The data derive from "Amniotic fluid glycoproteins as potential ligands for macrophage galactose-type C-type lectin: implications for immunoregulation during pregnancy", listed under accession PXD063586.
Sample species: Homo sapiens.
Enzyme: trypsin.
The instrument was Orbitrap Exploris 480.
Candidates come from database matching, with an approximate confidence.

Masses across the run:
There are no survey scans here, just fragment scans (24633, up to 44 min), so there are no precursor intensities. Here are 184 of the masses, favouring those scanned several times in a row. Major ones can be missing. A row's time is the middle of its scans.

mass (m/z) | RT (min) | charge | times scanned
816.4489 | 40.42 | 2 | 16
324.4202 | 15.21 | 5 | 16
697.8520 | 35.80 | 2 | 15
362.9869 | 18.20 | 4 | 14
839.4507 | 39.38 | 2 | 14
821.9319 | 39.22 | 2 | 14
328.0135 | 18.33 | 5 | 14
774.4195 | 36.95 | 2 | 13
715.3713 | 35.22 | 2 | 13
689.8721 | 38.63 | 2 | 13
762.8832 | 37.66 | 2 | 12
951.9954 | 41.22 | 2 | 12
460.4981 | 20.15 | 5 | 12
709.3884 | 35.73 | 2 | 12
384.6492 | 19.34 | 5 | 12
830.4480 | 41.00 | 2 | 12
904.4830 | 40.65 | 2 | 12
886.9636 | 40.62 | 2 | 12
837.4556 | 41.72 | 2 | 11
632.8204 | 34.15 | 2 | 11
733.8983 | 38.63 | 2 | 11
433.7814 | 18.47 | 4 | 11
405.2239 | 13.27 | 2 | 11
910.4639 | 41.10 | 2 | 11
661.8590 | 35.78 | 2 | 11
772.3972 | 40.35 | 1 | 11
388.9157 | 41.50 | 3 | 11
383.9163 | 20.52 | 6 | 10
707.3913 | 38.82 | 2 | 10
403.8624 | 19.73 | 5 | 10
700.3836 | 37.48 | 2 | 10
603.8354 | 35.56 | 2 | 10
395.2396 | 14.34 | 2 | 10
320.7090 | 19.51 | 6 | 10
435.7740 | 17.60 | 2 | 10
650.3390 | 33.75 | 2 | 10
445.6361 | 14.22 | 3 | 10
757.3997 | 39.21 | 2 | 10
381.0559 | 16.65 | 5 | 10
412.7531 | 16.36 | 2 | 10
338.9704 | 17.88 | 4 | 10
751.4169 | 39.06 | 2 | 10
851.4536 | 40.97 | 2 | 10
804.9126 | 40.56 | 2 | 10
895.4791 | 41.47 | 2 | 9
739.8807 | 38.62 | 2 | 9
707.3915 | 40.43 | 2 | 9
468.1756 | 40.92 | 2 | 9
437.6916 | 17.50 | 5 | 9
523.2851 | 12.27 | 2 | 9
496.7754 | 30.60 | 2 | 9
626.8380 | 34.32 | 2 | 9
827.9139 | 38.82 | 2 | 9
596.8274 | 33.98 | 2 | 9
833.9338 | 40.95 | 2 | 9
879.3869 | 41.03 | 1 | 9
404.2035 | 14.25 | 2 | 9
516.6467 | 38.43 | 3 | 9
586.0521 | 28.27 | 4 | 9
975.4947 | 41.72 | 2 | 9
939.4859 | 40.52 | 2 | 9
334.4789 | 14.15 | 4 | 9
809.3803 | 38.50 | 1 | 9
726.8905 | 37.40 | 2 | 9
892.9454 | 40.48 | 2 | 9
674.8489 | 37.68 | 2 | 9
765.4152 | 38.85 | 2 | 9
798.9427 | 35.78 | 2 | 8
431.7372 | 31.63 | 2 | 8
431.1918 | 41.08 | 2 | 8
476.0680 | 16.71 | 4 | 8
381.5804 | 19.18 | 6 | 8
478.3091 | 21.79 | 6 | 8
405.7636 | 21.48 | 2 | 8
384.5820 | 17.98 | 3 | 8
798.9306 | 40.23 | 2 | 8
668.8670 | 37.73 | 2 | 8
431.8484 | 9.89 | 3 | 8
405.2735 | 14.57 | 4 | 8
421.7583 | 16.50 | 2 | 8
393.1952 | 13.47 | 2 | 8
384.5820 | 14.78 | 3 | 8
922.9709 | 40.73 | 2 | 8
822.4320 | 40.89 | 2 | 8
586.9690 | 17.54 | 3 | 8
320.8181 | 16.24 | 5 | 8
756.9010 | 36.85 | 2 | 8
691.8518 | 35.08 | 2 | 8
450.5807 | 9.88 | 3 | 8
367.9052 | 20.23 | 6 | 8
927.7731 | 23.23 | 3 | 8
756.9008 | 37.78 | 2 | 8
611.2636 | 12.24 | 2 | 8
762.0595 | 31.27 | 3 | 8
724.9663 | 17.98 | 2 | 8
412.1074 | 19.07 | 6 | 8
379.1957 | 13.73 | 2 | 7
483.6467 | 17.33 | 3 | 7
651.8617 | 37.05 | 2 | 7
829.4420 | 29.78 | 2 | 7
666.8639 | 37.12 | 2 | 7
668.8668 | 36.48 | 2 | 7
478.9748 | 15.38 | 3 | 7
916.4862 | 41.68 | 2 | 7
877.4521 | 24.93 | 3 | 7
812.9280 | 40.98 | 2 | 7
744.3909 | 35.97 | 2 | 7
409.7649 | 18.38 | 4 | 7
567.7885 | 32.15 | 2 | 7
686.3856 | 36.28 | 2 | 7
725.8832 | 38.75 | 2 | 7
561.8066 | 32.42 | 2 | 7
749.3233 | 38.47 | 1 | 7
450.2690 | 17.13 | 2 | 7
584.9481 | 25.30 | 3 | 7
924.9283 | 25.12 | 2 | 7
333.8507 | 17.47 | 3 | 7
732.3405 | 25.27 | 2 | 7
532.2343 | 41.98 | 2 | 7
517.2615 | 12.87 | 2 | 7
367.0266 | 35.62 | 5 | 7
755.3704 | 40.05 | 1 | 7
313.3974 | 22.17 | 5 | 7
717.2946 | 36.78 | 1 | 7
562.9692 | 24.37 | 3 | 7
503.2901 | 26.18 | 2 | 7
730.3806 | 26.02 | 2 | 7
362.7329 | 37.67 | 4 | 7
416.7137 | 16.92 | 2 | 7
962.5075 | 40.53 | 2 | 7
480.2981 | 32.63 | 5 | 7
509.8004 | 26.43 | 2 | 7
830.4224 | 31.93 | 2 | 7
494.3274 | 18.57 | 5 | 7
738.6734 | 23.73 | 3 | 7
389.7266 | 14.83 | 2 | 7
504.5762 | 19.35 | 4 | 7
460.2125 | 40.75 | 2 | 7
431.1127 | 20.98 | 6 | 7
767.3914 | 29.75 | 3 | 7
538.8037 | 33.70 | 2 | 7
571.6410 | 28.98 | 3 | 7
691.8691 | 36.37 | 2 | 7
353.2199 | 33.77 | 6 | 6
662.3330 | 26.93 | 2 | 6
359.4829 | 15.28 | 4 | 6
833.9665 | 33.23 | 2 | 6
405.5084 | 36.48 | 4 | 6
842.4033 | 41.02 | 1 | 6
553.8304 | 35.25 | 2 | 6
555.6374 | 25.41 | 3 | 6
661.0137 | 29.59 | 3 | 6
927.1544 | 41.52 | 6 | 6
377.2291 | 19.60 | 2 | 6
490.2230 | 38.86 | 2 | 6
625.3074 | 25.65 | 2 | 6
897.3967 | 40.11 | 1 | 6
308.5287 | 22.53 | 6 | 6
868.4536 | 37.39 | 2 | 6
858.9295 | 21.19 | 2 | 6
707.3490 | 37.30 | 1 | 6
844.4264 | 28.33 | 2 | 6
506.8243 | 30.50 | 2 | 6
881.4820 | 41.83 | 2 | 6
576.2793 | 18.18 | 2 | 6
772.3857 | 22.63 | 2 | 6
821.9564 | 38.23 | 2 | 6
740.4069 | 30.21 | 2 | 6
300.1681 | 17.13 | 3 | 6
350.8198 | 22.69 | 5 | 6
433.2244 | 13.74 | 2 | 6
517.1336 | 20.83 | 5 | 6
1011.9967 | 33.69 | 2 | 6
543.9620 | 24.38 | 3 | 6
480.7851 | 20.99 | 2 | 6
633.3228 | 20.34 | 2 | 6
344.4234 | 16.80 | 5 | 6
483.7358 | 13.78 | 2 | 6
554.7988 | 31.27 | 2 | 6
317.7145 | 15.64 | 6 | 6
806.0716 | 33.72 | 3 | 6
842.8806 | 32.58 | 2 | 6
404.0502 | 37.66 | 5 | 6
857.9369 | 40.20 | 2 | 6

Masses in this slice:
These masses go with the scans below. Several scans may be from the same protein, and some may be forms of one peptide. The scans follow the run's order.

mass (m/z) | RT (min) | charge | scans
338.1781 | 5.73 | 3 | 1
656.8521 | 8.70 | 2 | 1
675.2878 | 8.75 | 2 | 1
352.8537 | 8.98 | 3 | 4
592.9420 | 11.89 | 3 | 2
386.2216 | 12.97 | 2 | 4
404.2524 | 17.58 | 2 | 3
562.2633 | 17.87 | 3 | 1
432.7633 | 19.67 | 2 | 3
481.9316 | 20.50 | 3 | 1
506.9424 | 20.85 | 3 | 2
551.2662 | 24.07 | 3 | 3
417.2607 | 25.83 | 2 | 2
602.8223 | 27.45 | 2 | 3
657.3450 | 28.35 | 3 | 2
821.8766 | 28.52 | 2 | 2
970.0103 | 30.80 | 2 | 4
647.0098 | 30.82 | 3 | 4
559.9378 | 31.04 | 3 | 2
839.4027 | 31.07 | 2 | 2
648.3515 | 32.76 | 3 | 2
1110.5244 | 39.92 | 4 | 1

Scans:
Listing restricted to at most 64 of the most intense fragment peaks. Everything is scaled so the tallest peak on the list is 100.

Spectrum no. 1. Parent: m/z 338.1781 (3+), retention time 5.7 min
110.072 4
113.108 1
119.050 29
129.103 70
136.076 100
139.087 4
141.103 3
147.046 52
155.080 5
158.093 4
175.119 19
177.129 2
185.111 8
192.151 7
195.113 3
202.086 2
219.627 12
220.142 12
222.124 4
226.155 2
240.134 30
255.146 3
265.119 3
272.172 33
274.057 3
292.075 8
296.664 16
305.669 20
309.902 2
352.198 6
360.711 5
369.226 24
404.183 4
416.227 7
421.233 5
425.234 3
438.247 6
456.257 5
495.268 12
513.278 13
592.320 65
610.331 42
Fragment annotation: no ion series assigned
Rank 1: unassigned

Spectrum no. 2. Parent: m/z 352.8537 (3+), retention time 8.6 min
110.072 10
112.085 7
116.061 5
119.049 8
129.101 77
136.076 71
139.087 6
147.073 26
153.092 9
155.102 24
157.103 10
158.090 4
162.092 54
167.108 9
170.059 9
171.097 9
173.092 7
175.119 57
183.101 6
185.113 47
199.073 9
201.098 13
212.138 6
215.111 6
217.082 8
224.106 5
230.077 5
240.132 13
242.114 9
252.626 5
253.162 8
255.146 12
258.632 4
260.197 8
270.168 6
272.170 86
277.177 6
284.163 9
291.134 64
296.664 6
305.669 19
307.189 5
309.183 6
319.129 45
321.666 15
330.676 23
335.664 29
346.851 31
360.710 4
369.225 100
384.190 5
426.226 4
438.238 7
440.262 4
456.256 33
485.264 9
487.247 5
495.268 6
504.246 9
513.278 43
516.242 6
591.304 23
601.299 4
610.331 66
Fragment annotation: 175.119 is y1 +R, 272.170 is y2 +P, 369.225 is y3 +P, 185.113 is y3++, 456.256 is y4 +S, 513.278 is y5 +G, 610.331 is y6 +P, 305.669 is y6++, 319.129 is b2 +[Delta:H(2)C(2)]-YE, 601.299 is b5 +KPG, 255.146 is y2-NH3, 495.268 is y5-H2O, 296.664 is y6-H2O++, 360.710 is y7-H2O++, 215.111 is b3-H2O++, 335.664 is b6-H2O++, 384.190 is b7-H2O++, 162.092 is a1, 291.134 is a2, 346.851 is precursor-H2O+++, 242.114 is PGS internal, 136.076 is Imm-Y
Rank 1: [Delta:H(2)C(2)]-YEKPGSPPR
Conf.: fairly high, 90%
Also possible: none

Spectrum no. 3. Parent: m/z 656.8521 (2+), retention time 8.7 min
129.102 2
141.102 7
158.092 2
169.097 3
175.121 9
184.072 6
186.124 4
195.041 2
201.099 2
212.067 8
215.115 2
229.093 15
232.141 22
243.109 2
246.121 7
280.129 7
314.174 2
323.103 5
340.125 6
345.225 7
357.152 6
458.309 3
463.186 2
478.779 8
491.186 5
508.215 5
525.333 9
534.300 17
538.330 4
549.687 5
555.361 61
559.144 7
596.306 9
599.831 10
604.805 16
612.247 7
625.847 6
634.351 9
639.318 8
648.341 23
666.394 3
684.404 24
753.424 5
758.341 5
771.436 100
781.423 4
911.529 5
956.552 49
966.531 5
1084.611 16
Fragment annotation: 175.121 is y1 +R, 232.141 is y2 +G, 345.225 is y3 +I, 458.309 is y4 +L, 555.361 is y5 +P, 684.404 is y6 +E, 771.436 is y7 +S, 956.552 is y8 +K[Carbamidomethyl], 478.779 is y8++, 1084.611 is y9 +Q, 599.831 is y10++ +N, 229.093 is b2 +NN, 357.152 is b3 +Q, 758.341 is b6 +K[Carbamidomethyl]SE, 158.092 is y1-NH3, 215.115 is y2-NH3, 538.330 is y5-NH3, 666.394 is y6-H2O, 753.424 is y7-H2O, 534.300 is y9-NH3++, 212.067 is b2-NH3, 340.125 is b3-NH3, 201.099 is a2, 648.341 is precursor-NH3++, 243.109 is NQ internal
Rank 1: NNQK[Carbamidomethyl]SEPLIGR
Conf.: fairly high, 90%
Also possible: none

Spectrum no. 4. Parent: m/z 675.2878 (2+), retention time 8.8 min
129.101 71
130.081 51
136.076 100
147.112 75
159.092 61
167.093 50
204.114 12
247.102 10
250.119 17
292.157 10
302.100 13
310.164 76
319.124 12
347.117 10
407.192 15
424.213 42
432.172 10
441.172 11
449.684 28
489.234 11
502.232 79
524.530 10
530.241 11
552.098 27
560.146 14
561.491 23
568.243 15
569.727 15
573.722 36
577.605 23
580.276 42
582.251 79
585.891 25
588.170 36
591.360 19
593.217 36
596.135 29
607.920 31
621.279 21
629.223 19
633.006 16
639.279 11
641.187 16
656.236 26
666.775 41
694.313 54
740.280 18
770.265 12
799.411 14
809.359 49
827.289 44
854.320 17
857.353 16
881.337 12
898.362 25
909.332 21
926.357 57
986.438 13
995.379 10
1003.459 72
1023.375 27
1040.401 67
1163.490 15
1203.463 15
Fragment annotation: 147.112 is y1 +K, 1003.459 is y8, 502.232 is y8++, 1163.490 is y9 +C[Carbamidomethyl], 582.251 is y9++, 347.117 is b2 +WC[Carbamidomethyl], 770.265 is b5 +H[Carbamidomethyl]DN, 827.289 is b6 +G, 926.357 is b7 +V, 1040.401 is b8 +N, 1203.463 is b9 +Y, 129.101 is y1-H2O, 407.192 is y3-NH3, 986.438 is y8-NH3, 909.332 is b7-NH3, 1023.375 is b8-NH3, 319.124 is a2, 898.362 is a7, 666.775 is precursor-NH3++, 136.076 is Imm-Y, 159.092 is Imm-W
Rank 1: WC[Carbamidomethyl]H[Carbamidomethyl]DNGVNYK
Conf.: low, 60%
Also possible: WC[Carbamidomethyl]HD[Carbamidomethyl]NGVNYK - very low, 10%

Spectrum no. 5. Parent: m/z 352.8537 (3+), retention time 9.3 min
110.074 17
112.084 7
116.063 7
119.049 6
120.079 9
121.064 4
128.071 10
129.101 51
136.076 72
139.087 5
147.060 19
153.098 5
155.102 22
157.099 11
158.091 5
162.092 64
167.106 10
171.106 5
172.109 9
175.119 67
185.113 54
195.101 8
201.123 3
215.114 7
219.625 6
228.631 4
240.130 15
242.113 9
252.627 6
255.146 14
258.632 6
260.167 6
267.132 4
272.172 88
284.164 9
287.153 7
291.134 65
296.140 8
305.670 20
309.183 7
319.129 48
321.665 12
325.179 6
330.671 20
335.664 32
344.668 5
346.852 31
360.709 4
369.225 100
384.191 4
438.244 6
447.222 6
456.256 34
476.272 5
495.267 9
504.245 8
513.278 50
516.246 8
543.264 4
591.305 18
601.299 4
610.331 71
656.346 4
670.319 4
Same precursor as scan 2. Recurring here: scan 2's y1, y2, y3, y3++, y4, y5, y6 and y6++.
Fragment annotation: 175.119 is y1 +R, 272.172 is y2 +P, 369.225 is y3 +P, 185.113 is y3++, 456.256 is y4 +S, 228.631 is y4++, 513.278 is y5 +G, 610.331 is y6 +P, 305.670 is y6++, 319.129 is b2 +[Delta:H(2)C(2)]-YE, 447.222 is b3 +K, 601.299 is b5 +PG, 344.668 is b6++ +S, 158.091 is y1-NH3, 255.146 is y2-NH3, 438.244 is y4-H2O, 219.625 is y4-H2O++, 495.267 is y5-H2O, 360.709 is y7-H2O++, 670.319 is b6-H2O, 335.664 is b6-H2O++, 384.191 is b7-H2O++, 162.092 is a1, 291.134 is a2, 346.852 is precursor-H2O+++, 242.113 is PGS internal, 136.076 is Imm-Y
Rank 1: [Delta:H(2)C(2)]-YEKPGSPPR
Conf.: fairly high, 90%
Also possible: none

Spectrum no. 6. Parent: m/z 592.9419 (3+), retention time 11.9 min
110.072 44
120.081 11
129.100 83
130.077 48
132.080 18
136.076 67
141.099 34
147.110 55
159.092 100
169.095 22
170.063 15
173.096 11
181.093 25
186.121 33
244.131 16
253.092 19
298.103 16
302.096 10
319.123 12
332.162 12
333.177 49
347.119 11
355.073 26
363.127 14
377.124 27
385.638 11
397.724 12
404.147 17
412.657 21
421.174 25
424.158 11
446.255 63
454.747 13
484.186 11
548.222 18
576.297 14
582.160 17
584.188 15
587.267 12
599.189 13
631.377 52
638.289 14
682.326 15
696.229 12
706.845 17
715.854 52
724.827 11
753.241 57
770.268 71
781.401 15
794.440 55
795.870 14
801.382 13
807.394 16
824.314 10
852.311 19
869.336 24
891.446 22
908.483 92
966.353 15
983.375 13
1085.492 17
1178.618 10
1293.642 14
Fragment annotation: 333.177 is y3 +GEK, 631.377 is y5 +K[Carbamidomethyl]I, 794.440 is y6 +Y, 397.724 is y6++, 908.483 is y7 +N, 454.747 is y7++, 1178.618 is y10 +NGV, 1293.642 is y11 +D, 715.854 is y12++ +H, 795.870 is y13++ +C[Carbamidomethyl], 347.119 is b2 +WC[Carbamidomethyl], 770.268 is b6, 385.638 is b6++, 869.336 is b7 +V, 983.375 is b8 +N, 706.845 is y12-H2O++, 753.241 is b6-NH3, 377.124 is b6-NH3++, 852.311 is b7-NH3, 966.353 is b8-NH3, 319.123 is a2, 587.267 is precursor-NH3+++, 253.092 is HD internal, 424.158 is HDNG internal, 110.072 is Imm-H, 136.076 is Imm-Y, 159.092 is Imm-W
Rank 1: WC[Carbamidomethyl]HDNGVNYK[Carbamidomethyl]IGEK
Conf.: medium, 75%
Also possible: none

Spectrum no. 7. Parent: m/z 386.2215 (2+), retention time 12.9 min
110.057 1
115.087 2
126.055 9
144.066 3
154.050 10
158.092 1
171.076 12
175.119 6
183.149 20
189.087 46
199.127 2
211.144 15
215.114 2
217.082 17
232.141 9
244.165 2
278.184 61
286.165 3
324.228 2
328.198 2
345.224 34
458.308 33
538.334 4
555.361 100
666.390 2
Against scan 3, the neutral mass is about 541.26 Da lighter. Recurring here: that scan's y1, y2, y3, y4 and y5. Moved by the same mass: that scan's b6 to 217.082 (b2 here).
Fragment annotation: 175.119 is y1 +R, 232.141 is y2 +G, 345.224 is y3 +I, 458.308 is y4 +L, 555.361 is y5 +P, 278.184 is y5++, 217.082 is b2 +SE, 158.092 is y1-NH3, 215.114 is y2-NH3, 328.198 is y3-NH3, 538.334 is y5-NH3, 666.390 is y6-H2O, 189.087 is a2, 183.149 is PL-CO internal, 211.144 is PL internal, 324.228 is PLI internal
Rank 1: SEPLIGR
Conf.: high, 99%
Also possible: none

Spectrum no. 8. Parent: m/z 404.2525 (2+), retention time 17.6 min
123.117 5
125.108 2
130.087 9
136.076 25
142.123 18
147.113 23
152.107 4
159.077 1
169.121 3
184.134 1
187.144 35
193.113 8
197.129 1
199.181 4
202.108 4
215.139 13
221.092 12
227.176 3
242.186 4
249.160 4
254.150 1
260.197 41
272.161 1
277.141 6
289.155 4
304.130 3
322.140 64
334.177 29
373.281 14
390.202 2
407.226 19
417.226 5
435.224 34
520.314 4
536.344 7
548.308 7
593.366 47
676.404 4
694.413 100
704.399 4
Fragment annotation: 147.113 is y1 +K, 260.197 is y2 +I, 373.281 is y3 +I, 536.344 is y4 +Y, 593.366 is y5 +G, 694.413 is y6 +T, 215.139 is b2 +IT, 272.161 is b3 +G, 435.224 is b4 +Y, 548.308 is b5 +I, 130.087 is y1-NH3, 242.186 is y2-H2O, 676.404 is y6-H2O, 197.129 is b2-H2O, 254.150 is b3-H2O, 187.144 is a2, 407.226 is a4, 520.314 is a5, 159.077 is TG internal, 199.181 is II-CO internal, 221.092 is GY internal, 227.176 is II internal, 304.130 is TGY-H2O internal, 322.140 is TGY internal, 334.177 is GYI internal, 136.076 is Imm-Y
Rank 1: ITGYIIK
Conf.: high, 99%
Also possible: none

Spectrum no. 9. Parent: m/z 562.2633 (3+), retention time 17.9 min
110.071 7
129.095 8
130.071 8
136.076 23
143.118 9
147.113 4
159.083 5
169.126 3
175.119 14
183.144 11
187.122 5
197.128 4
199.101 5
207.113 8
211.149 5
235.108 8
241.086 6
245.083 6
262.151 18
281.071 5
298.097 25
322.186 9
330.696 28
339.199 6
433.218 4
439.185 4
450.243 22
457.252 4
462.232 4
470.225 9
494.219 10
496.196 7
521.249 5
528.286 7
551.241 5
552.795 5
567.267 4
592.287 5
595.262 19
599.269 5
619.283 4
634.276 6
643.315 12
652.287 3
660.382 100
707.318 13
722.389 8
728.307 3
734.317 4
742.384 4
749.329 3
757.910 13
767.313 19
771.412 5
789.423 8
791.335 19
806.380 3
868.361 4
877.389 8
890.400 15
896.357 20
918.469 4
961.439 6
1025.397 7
Fragment annotation: 175.119 is y1 +R, 322.186 is y2 +F, 450.243 is y3 +Q, 660.382 is y5 +PL, 330.696 is y5++, 789.423 is y6 +E, 918.469 is y7 +E, 298.097 is b2 +C[Carbamidomethyl]H, 494.219 is b4 +PV, 551.241 is b5 +G, 652.287 is b6 +T, 767.313 is b7 +D, 896.357 is b8 +E, 1025.397 is b9 +E, 433.218 is y3-NH3, 771.412 is y6-H2O, 634.276 is b6-H2O, 868.361 is a8, 197.128 is PV internal, 470.225 is PVGTD internal, 599.269 is PVGTDE internal, 110.071 is Imm-H
Rank 1: C[Carbamidomethyl]HPVGTDEEPLQFR
Conf.: high, 99%
Also possible: none

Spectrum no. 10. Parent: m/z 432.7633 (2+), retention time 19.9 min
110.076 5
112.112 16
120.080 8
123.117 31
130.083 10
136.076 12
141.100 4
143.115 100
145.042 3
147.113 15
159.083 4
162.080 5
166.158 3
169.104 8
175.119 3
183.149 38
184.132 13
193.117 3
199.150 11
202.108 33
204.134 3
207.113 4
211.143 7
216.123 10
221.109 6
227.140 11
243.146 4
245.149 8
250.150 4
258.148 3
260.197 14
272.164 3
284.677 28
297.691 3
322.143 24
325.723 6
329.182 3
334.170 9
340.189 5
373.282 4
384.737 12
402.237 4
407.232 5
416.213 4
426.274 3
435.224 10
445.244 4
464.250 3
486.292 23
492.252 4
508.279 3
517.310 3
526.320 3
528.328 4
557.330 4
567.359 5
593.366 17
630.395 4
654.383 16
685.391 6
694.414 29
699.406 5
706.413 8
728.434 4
Compared with scan 8, this peptide measures about 57.02 Da heavier. Shared peaks include scan 8's y1, y2, y3, y5 and y6. Moved by the same mass: scan 8's b2 to 272.164, b3 to 329.182.
Fragment annotation: 147.113 is y1 +K, 260.197 is y2 +I, 373.282 is y3 +I, 593.366 is y5 +GY, 694.414 is y6 +T, 272.164 is b2 +[Carbamidomethyl]-IT, 329.182 is b3 +G, 322.143 is TGY internal, 435.224 is TGYI internal, 136.076 is Imm-Y
Rank 1: [Carbamidomethyl]-ITGYIIK
Conf.: fairly high, 90%
Also possible: none

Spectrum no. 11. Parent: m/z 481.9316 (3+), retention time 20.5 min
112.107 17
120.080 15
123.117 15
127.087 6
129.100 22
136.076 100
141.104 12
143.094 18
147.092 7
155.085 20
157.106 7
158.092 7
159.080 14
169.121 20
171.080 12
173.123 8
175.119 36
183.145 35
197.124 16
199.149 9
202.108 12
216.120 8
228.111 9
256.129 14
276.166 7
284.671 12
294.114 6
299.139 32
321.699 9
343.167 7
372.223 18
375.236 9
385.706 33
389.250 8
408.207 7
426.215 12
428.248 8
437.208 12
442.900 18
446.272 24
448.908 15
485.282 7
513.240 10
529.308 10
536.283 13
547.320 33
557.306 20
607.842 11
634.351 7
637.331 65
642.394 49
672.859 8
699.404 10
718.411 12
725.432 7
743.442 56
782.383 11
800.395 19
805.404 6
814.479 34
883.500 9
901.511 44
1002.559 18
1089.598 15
Fragment annotation: 175.119 is y1 +R, 276.166 is y2 +T, 389.250 is y3 +L, 446.272 is y4 +G, 529.308 is y5 +T[Dehydrated], 642.394 is y6 +L, 321.699 is y6++, 743.442 is y7 +T, 372.223 is y7++, 814.479 is y8 +A, 901.511 is y9 +S, 1002.559 is y10 +T, 1089.598 is y11 +S, 672.859 is y14++ +PGT, 448.908 is y14+++, 158.092 is y1-NH3, 725.432 is y7-H2O, 883.500 is y9-H2O, 256.129 is PGT internal
Rank 1: VPGTSTSATLT[Dehydrated]GLTR
Conf.: low, 55%
Also possible: VPGTSTSAT[Dehydrated]LTGLTR - very low, 5%

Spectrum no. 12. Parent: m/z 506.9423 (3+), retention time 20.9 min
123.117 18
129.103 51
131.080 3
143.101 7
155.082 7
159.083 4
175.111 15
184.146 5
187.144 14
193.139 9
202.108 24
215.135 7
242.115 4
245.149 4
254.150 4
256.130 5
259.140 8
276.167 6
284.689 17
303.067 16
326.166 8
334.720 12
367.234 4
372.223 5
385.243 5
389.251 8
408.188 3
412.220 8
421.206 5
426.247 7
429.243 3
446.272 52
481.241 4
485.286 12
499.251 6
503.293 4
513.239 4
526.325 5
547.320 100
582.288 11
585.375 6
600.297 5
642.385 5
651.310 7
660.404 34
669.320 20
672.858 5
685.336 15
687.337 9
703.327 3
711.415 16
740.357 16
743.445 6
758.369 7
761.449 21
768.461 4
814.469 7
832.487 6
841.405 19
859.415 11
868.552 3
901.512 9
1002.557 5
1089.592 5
Fragment annotation: 276.167 is y2 +TR, 389.251 is y3 +L, 446.272 is y4 +G, 547.320 is y5 +T, 660.404 is y6 +L, 761.449 is y7 +T, 832.487 is y8 +A, 254.150 is b2 +[Carbamidomethyl]-VP, 412.220 is b4 +GT, 499.251 is b5 +S, 600.297 is b6 +T, 687.337 is b7 +S, 758.369 is b8 +A, 859.415 is b9 +T, 259.140 is y2-NH3, 372.223 is y3-NH3, 429.243 is y4-NH3, 743.445 is y7-H2O, 901.512 is y9-H2O, 1002.557 is y10-H2O, 1089.592 is y11-H2O, 672.858 is y14-H2O++, 481.241 is b5-H2O, 582.288 is b6-H2O, 669.320 is b7-H2O, 740.357 is b8-H2O, 841.405 is b9-H2O, 129.103 is a1, 155.082 is PG internal, 256.130 is PGT internal, 385.243 is LTGL internal
Rank 1: [Carbamidomethyl]-VPGTSTSATLTGLTR
Conf.: medium, 70%
Also possible: none

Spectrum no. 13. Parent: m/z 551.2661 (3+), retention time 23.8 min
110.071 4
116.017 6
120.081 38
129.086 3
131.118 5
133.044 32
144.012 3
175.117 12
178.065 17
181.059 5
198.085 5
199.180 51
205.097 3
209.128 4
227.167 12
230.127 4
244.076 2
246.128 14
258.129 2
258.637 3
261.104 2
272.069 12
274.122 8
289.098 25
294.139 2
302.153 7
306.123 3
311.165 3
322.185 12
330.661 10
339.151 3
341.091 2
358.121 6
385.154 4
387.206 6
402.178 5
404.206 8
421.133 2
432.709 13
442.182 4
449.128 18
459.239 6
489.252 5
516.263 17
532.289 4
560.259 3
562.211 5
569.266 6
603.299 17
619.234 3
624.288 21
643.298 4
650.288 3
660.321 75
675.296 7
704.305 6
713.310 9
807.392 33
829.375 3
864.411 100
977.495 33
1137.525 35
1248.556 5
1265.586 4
Fragment annotation: 175.117 is y1 +R, 322.185 is y2 +F, 230.127 is y3++ +H, 516.263 is y4 +G, 258.637 is y4++, 603.299 is y5 +S, 302.153 is y5++, 660.321 is y6 +G, 330.661 is y6++, 807.392 is y7 +F, 864.411 is y8 +G, 432.709 is y8++, 977.495 is y9 +L, 489.252 is y9++, 1137.525 is y10 +C[Carbamidomethyl], 569.266 is y10++, 1265.586 is y11 +Q, 713.310 is y12++ +C[Carbamidomethyl], 387.206 is b3 +LLC[Carbamidomethyl], 675.296 is b5 +QC[Carbamidomethyl], 643.298 is y6-NH3, 560.259 is y10-H2O++, 1248.556 is y11-NH3, 624.288 is y11-H2O++, 704.305 is y12-H2O++, 199.180 is a2, 205.097 is GF internal, 246.128 is LC[Carbamidomethyl]-CO internal, 261.104 is C[Carbamidomethyl]Q-CO internal, 274.122 is LC[Carbamidomethyl] internal, 289.098 is C[Carbamidomethyl]Q internal, 402.178 is LC[Carbamidomethyl]Q internal, 449.128 is C[Carbamidomethyl]QC[Carbamidomethyl] internal, 562.211 is LC[Carbamidomethyl]QC[Carbamidomethyl] internal, 110.071 is Imm-H, 120.081 is Imm-F, 133.044 is Imm-C(cam)
Rank 1: LLC[Carbamidomethyl]QC[Carbamidomethyl]LGFGSGHFR
Conf.: high, 99%
Also possible: none

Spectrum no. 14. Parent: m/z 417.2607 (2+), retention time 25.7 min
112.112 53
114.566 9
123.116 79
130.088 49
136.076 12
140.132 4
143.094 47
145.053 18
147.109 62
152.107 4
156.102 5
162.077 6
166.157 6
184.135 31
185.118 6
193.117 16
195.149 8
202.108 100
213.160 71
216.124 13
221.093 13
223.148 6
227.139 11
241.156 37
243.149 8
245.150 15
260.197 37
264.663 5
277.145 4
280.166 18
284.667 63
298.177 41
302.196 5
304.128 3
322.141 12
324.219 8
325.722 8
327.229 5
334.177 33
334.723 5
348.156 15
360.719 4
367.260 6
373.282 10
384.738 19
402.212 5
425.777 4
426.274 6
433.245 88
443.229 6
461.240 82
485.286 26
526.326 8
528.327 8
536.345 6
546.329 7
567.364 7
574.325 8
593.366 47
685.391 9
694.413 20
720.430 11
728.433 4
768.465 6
Relative to scan 8, this peptide measures about 26.02 Da heavier. Shared peaks include scan 8's y2, y3, y4, y5 and y6. Moved by the same mass: that scan's b2 to 241.156, b3 to 298.177, b4 to 461.240, b5 to 574.325.
Fragment annotation: 260.197 is y2 +IK, 373.282 is y3 +I, 536.345 is y4 +Y, 593.366 is y5 +G, 694.413 is y6 +T, 241.156 is b2 +[Delta:H(2)C(2)]-IT, 298.177 is b3 +G, 461.240 is b4 +Y, 574.325 is b5 +I, 130.088 is y1-NH3, 280.166 is b3-H2O, 443.229 is b4-H2O, 112.112 is a1, 213.160 is a2, 433.245 is a4, 546.329 is a5, 304.128 is TGY-H2O internal, 322.141 is TGY internal, 334.177 is GYI internal, 136.076 is Imm-Y
Rank 1: [Delta:H(2)C(2)]-ITGYIIK
Conf.: fairly high, 90%
Also possible: none

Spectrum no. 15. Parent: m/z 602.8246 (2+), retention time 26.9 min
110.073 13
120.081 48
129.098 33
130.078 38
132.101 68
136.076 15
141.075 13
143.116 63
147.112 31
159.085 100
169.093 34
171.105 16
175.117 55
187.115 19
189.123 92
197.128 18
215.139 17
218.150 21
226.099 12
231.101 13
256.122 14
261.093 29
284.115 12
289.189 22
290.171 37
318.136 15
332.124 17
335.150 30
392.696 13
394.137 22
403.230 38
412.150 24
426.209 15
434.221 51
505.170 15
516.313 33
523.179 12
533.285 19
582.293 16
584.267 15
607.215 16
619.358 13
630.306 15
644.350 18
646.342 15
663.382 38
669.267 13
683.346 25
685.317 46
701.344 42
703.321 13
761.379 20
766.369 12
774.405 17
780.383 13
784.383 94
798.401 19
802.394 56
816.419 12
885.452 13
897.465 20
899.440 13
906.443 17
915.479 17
Fragment annotation: 132.101 is y1 +L, 189.123 is y2 +G, 290.171 is y3 +T, 197.128 is b2 +VP, 630.306 is b7, 701.344 is b8 +A, 802.394 is b9 +T, 915.479 is b10 +L, 784.383 is b9-H2O, 897.465 is b10-H2O
Rank 1: VPGTSTSATLTGL
Conf.: high, 99%
Also possible: none

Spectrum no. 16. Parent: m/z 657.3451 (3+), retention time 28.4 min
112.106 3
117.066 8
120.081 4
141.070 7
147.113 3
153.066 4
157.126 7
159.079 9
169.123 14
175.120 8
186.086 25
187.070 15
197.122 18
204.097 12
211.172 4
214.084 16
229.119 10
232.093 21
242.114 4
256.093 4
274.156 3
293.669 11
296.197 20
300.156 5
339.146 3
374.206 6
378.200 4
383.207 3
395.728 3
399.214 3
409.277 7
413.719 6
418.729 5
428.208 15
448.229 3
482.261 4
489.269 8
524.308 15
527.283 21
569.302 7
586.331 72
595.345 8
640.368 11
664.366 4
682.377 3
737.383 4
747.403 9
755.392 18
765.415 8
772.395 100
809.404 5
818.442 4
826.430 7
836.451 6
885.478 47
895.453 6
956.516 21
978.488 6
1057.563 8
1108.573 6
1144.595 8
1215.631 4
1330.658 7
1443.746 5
Fragment annotation: 175.120 is y1 +R, 586.331 is y5, 293.669 is y5++, 772.395 is y7 +DA, 885.478 is y8 +I, 956.516 is y9 +A, 1057.563 is y10 +T, 1144.595 is y11 +S, 1215.631 is y12 +A, 1330.658 is y13 +D, 1443.746 is y14 +I, 232.093 is b2 +[Carbamidomethyl]-SS, 527.283 is b5 +PVV, 640.368 is b6 +I, 755.392 is b7 +D, 826.430 is b8 +A, 569.302 is y5-NH3, 214.084 is b2-H2O, 737.383 is b7-H2O, 895.453 is b9-H2O, 117.066 is a1, 204.097 is a2, 187.070 is DA internal, 229.119 is ID internal, 296.197 is PVV internal, 300.156 is IDA internal, 524.308 is PVVID internal, 595.345 is PVVIDA internal
Rank 1: [Carbamidomethyl]-SSPVVIDASTAIDAPSNLR
Conf.: medium, 65%
Also possible: none

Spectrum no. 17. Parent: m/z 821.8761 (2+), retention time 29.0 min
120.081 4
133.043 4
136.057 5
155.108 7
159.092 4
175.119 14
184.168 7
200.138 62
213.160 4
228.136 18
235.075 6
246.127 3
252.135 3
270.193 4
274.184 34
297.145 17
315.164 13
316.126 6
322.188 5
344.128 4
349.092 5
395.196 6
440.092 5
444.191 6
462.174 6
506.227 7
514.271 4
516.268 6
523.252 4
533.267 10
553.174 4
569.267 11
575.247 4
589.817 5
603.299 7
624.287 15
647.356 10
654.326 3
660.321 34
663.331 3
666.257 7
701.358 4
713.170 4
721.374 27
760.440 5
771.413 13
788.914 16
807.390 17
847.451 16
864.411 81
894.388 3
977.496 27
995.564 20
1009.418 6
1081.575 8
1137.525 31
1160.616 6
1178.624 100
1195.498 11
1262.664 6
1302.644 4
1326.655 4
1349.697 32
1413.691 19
Against scan 13, this peptide measures about 9.04 Da lighter. The peaks in common include that scan's y4, y5, y6, y7, y8, y9, y10 and y10++. Shifted by that mass: scan 13's b5 to 666.257.
Fragment annotation: 175.119 is y1 +R, 322.188 is y2 +F, 516.268 is y4 +GH, 603.299 is y5 +S, 660.321 is y6 +G, 807.390 is y7 +F, 864.411 is y8 +G, 977.496 is y9 +L, 1137.525 is y10 +C[Carbamidomethyl], 569.267 is y10++, 506.227 is b4, 666.257 is b5 +C[Carbamidomethyl], 395.196 is y7-H2O++, 624.287 is y11-H2O++, 440.092 is C[Trioxidation]QC[Carbamidomethyl] internal, 553.174 is LC[Trioxidation]QC[Carbamidomethyl] internal, 120.081 is Imm-F, 133.043 is Imm-C(cam)
Rank 1: LLC[Trioxidation]QC[Carbamidomethyl]LGFGSGHFR
Conf.: fairly high, 85%
Also possible: none

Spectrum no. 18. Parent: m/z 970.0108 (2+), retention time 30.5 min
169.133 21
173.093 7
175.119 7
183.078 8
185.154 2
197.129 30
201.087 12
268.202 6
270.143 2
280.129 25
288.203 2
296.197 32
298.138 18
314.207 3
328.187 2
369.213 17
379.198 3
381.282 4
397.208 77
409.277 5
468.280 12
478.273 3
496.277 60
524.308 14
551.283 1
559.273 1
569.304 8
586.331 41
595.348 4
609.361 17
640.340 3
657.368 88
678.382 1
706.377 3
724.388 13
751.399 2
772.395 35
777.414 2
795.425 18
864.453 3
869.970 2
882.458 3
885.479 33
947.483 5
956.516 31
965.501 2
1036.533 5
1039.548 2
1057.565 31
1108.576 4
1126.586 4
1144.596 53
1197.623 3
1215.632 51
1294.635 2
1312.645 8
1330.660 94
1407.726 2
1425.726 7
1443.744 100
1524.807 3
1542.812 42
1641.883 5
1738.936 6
Fragment annotation: 175.119 is y1 +R, 288.203 is y2 +L, 586.331 is y5 +PSN, 657.368 is y6 +A, 772.395 is y7 +D, 885.479 is y8 +I, 956.516 is y9 +A, 1057.565 is y10 +T, 1144.596 is y11 +S, 1215.632 is y12 +A, 1330.660 is y13 +D, 1443.744 is y14 +I, 1542.812 is y15 +V, 1641.883 is y16 +V, 1738.936 is y17 +P, 869.970 is y17++, 201.087 is b2 +[Delta:H(2)C(2)]-SS, 298.138 is b3 +P, 397.208 is b4 +V, 496.277 is b5 +V, 609.361 is b6 +I, 724.388 is b7 +D, 795.425 is b8 +A, 882.458 is b9 +S, 569.304 is y5-NH3, 640.340 is y6-NH3, 1039.548 is y10-H2O, 1126.586 is y11-H2O, 1197.623 is y12-H2O, 1312.645 is y13-H2O, 1425.726 is y14-H2O, 1524.807 is y15-H2O, 183.078 is b2-H2O, 280.129 is b3-H2O, 379.198 is b4-H2O, 706.377 is b7-H2O, 777.414 is b8-H2O, 864.453 is b9-H2O, 965.501 is b10-H2O, 1036.533 is b11-H2O, 173.093 is a2, 270.143 is a3, 369.213 is a4, 468.280 is a5, 169.133 is PV-CO internal, 197.129 is PV internal, 296.197 is PVV internal, 328.187 is VID internal, 524.308 is PVVID internal, 595.348 is PVVIDA internal
Rank 1: [Delta:H(2)C(2)]-SSPVVIDASTAIDAPSNLR
Conf.: fairly high, 85%
Also possible: none

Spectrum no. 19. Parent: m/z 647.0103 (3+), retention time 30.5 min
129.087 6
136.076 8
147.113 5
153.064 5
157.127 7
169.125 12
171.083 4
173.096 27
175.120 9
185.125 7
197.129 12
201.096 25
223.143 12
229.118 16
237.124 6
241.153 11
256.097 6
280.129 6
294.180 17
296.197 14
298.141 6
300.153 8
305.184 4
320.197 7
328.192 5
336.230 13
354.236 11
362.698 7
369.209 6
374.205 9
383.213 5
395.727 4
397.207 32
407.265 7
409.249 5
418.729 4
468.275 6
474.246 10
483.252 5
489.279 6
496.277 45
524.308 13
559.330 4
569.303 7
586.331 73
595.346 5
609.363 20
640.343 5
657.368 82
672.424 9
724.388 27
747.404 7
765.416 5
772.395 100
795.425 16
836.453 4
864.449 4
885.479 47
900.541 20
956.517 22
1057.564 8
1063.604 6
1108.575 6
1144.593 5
The same neutral mass as scan 18, in a different charge state and at about the same time. Recurring here: that scan's y1, y5, y6, y7, y8, y9, y10 and y11.
Fragment annotation: 175.120 is y1 +R, 489.279 is y4 +SNL, 586.331 is y5 +P, 657.368 is y6 +A, 772.395 is y7 +D, 885.479 is y8 +I, 956.517 is y9 +A, 1057.564 is y10 +T, 1144.593 is y11 +S, 298.141 is b3 +[Delta:H(2)C(2)]-SSP, 397.207 is b4 +V, 496.277 is b5 +V, 609.363 is b6 +I, 724.388 is b7 +D, 795.425 is b8 +A, 569.303 is y5-NH3, 640.343 is y6-NH3, 280.129 is b3-H2O, 864.449 is b9-H2O, 197.129 is PV internal, 229.118 is ID internal, 296.197 is PVV internal, 524.308 is PVVID internal, 595.346 is PVVIDA internal
Rank 1: [Delta:H(2)C(2)]-SSPVVIDASTAIDAPSNLR
Conf.: fairly high, 85%
Also possible: none

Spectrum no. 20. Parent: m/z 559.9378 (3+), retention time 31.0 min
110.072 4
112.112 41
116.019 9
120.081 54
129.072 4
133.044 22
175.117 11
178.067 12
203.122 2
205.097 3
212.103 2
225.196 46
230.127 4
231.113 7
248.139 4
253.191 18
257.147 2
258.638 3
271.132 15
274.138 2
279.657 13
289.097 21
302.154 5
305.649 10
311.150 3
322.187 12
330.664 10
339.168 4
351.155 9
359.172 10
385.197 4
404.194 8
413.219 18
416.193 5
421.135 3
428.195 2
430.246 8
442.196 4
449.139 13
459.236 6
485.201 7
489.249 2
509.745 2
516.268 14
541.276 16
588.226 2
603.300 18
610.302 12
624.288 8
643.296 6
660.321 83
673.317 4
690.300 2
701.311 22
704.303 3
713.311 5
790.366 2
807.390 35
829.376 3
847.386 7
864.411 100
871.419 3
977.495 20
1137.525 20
Compared with scan 13, this peptide measures about 26.02 Da heavier. The peaks in common include scan 13's y6, y6++, y7, y8, y9, y9++, y10 and y12++. Shifted by that mass: that scan's b3 to 413.219, b5 to 701.311.
Fragment annotation: 175.117 is y1 +R, 322.187 is y2 +F, 230.127 is y3++ +H, 516.268 is y4 +G, 258.638 is y4++, 603.300 is y5 +S, 302.154 is y5++, 660.321 is y6 +G, 330.664 is y6++, 807.390 is y7 +F, 404.194 is y7++, 864.411 is y8 +G, 977.495 is y9 +L, 489.249 is y9++, 1137.525 is y10 +C[Carbamidomethyl], 713.311 is y12++ +C[Carbamidomethyl]Q, 253.191 is b2 +[Delta:H(2)C(2)]-LL, 413.219 is b3 +C[Carbamidomethyl], 541.276 is b4 +Q, 701.311 is b5 +C[Carbamidomethyl], 871.419 is b7 +LG, 643.296 is y6-NH3, 790.366 is y7-NH3, 847.386 is y8-NH3, 624.288 is y11-H2O++, 704.303 is y12-H2O++, 112.112 is a1, 225.196 is a2, 673.317 is a5, 205.097 is GF internal, 289.097 is C[Carbamidomethyl]Q internal, 110.072 is Imm-H, 120.081 is Imm-F, 133.044 is Imm-C(cam)
Rank 1: [Delta:H(2)C(2)]-LLC[Carbamidomethyl]QC[Carbamidomethyl]LGFGSGHFR
Conf.: fairly high, 90%
Also possible: none

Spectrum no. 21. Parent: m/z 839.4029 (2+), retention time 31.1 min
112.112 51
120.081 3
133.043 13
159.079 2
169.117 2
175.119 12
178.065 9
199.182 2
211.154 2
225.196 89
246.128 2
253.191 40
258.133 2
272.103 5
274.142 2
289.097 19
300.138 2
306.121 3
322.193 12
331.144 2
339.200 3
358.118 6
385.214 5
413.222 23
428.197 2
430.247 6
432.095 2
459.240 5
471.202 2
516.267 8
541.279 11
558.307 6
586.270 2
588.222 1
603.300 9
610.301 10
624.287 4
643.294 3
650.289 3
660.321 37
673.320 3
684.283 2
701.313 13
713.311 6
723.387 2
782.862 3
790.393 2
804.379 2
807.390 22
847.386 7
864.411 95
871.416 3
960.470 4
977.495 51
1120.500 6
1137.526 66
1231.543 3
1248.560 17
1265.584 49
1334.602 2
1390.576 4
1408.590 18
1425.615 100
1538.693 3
The same neutral mass as scan 20, in a different charge state and at about the same time. Recurring here: that scan's y4, y5, y6, y7, y8, y9, y10 and y12++.
Fragment annotation: 175.119 is y1 +R, 516.267 is y4 +GHF, 603.300 is y5 +S, 660.321 is y6 +G, 807.390 is y7 +F, 864.411 is y8 +G, 977.495 is y9 +L, 1137.526 is y10 +C[Carbamidomethyl], 1265.584 is y11 +Q, 1425.615 is y12 +C[Carbamidomethyl], 713.311 is y12++, 1538.693 is y13 +L, 253.191 is b2 +[Delta:H(2)C(2)]-LL, 413.222 is b3 +C[Carbamidomethyl], 541.279 is b4 +Q, 701.313 is b5 +C[Carbamidomethyl], 871.416 is b7 +LG, 586.270 is y5-NH3, 643.294 is y6-NH3, 847.386 is y8-NH3, 960.470 is y9-NH3, 1120.500 is y10-NH3, 1248.560 is y11-NH3, 624.287 is y11-H2O++, 1408.590 is y12-NH3, 684.283 is b5-NH3, 112.112 is a1, 225.196 is a2, 673.320 is a5, 289.097 is C[Carbamidomethyl]Q internal, 331.144 is C[Carbamidomethyl]LG internal, 120.081 is Imm-F, 133.043 is Imm-C(cam)
Rank 1: [Delta:H(2)C(2)]-LLC[Carbamidomethyl]QC[Carbamidomethyl]LGFGSGHFR
Conf.: medium, 80%
Also possible: none

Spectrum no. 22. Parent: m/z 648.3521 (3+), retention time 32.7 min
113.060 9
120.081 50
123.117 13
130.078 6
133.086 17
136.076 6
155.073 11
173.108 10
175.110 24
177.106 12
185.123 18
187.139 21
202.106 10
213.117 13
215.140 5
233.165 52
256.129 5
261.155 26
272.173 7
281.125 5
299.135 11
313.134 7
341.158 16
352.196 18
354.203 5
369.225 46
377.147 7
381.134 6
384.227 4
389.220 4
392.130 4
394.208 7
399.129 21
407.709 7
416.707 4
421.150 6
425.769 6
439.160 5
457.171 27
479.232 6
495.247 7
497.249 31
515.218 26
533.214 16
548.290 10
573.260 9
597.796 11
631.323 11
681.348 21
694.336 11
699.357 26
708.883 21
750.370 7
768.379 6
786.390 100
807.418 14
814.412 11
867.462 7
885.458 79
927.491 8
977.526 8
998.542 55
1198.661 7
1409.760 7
Fragment annotation: 272.173 is y2 +PR, 369.225 is y3 +P, 699.357 is y5 +W[Oxidation]Q, 786.390 is y6 +S, 885.458 is y7 +V, 998.542 is y8 +L, 1198.661 is y10 +SL, 1409.760 is y12 +PN, 352.196 is y3-NH3, 768.379 is y6-H2O, 814.412 is b8-H2O, 927.491 is b9-H2O, 233.165 is a2, 281.125 is PNS-H2O internal, 299.135 is PNS internal, 120.081 is Imm-F
Rank 1: FLATTPNSLLVSW[Oxidation]QPPR
Conf.: medium, 75%
Also possible: none

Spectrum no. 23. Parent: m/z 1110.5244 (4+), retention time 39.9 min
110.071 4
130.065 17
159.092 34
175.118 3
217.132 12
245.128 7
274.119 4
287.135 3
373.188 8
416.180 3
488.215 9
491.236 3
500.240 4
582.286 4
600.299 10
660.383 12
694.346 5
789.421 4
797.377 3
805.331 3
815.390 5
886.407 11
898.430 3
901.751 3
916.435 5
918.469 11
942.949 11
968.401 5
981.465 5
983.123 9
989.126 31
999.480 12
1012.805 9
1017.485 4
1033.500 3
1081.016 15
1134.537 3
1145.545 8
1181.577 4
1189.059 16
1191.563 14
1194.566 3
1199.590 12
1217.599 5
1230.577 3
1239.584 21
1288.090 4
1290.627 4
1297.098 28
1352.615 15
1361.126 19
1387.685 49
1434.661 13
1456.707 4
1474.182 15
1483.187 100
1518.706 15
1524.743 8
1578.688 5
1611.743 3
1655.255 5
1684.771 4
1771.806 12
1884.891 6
Against scan 9, the neutral mass is about 2754.30 Da heavier. Recurring here: scan 9's y1, y5, y6 and y7.
Fragment annotation: 175.118 is y1 +R, 660.383 is y5, 789.421 is y6 +E, 918.469 is y7 +E, 1033.500 is y8 +D, 1134.537 is y9 +T, 1191.563 is y10 +G, 1290.627 is y11 +V, 1387.685 is y12 +P, 694.346 is y12++, 1524.743 is y13 +H, 1684.771 is y14 +C[Carbamidomethyl], 1771.806 is y15 +S, 886.407 is y15++, 1884.891 is y16 +I, 942.949 is y16++, 1081.016 is y18++ +YI, 1145.545 is y19++ +E, 1189.059 is y20++ +S, 1239.584 is y21++ +T, 1297.098 is y22++ +D, 1361.126 is y23++ +Q, 1434.661 is y24++ +F, 1483.187 is y25++ +P, 989.126 is y25+++, 1518.706 is y26++ +A, 1012.805 is y26+++, 1611.743 is y27++ +W, 1655.255 is y28++ +S, 287.135 is b3 +TGQ, 416.180 is b4 +E, 600.299 is b6 +AL, 815.390 is b8 +SQ, 916.435 is b9 +T, 1017.485 is b10 +T, 1217.599 is b12 +IS, 1230.577 is y21-H2O++, 1288.090 is y22-H2O++, 1352.615 is y23-NH3++, 1474.182 is y25-H2O++, 582.286 is b6-H2O, 797.377 is b8-H2O, 898.430 is b9-H2O, 1199.590 is b12-H2O, 1456.707 is b14-H2O, 217.132 is PF-CO internal, 245.128 is PF internal, 274.119 is SW internal, 373.188 is PFQ internal, 488.215 is PFQD internal, 110.071 is Imm-H, 159.092 is Imm-W
Rank 1: TGQEALSQTTISWAPFQDTSEYIISC[Carbamidomethyl]HPVGTDEEPLQFR
Conf.: high, 99%
Also possible: none

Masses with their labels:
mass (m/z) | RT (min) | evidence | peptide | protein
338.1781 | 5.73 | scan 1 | unlabelled | -
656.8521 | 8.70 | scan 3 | NNQK[Carbamidomethyl]SEPLIGR | FN1
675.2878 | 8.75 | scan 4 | WC[Carbamidomethyl]H[Carbamidomethyl]DNGVNYK (uncertain) | FN1, if the peptide is right
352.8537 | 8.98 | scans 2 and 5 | [Delta:H(2)C(2)]-YEKPGSPPR | FN1
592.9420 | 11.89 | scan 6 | WC[Carbamidomethyl]HDNGVNYK[Carbamidomethyl]IGEK (uncertain) | FN1, if the peptide is right
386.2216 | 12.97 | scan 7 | SEPLIGR | FN1
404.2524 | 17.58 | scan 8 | ITGYIIK | FN1
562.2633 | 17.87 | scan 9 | C[Carbamidomethyl]HPVGTDEEPLQFR | FN1
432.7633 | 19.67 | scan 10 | [Carbamidomethyl]-ITGYIIK | FN1
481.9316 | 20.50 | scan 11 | VPGTSTSATLT[Dehydrated]GLTR (uncertain) | FN1, if the peptide is right
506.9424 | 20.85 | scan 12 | [Carbamidomethyl]-VPGTSTSATLTGLTR (uncertain) | FN1, if the peptide is right
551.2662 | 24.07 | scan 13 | LLC[Carbamidomethyl]QC[Carbamidomethyl]LGFGSGHFR | FN1
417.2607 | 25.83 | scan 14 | [Delta:H(2)C(2)]-ITGYIIK | FN1
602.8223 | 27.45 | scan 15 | VPGTSTSATLTGL | FN1
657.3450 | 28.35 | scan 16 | [Carbamidomethyl]-SSPVVIDASTAIDAPSNLR (uncertain) | FN1, if the peptide is right
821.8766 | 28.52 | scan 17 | LLC[Trioxidation]QC[Carbamidomethyl]LGFGSGHFR | FN1
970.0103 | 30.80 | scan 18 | [Delta:H(2)C(2)]-SSPVVIDASTAIDAPSNLR | FN1
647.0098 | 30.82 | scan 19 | [Delta:H(2)C(2)]-SSPVVIDASTAIDAPSNLR | FN1
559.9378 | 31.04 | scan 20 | [Delta:H(2)C(2)]-LLC[Carbamidomethyl]QC[Carbamidomethyl]LGFGSGHFR | FN1
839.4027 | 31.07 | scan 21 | [Delta:H(2)C(2)]-LLC[Carbamidomethyl]QC[Carbamidomethyl]LGFGSGHFR (uncertain) | FN1, if the peptide is right
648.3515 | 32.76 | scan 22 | FLATTPNSLLVSW[Oxidation]QPPR (uncertain) | FN1, if the peptide is right
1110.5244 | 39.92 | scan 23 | TGQEALSQTTISWAPFQDTSEYIISC[Carbamidomethyl]HPVGTDEEPLQFR | FN1

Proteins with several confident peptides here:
- Scans 2, 3, 5, 7, 8, 9, 10, 13, 14, 15, 17, 18, 19, 20 and 23: 9 peptides of Fibronectin (FN1, P02751). These scans cover residues 1983-2001, 2021-2036, 2069-2079, 2202-2253 and 2322-2335 of its 2477 residues. Scans 4, 6, 11, 12, 16, 21 and 22 may belong here too.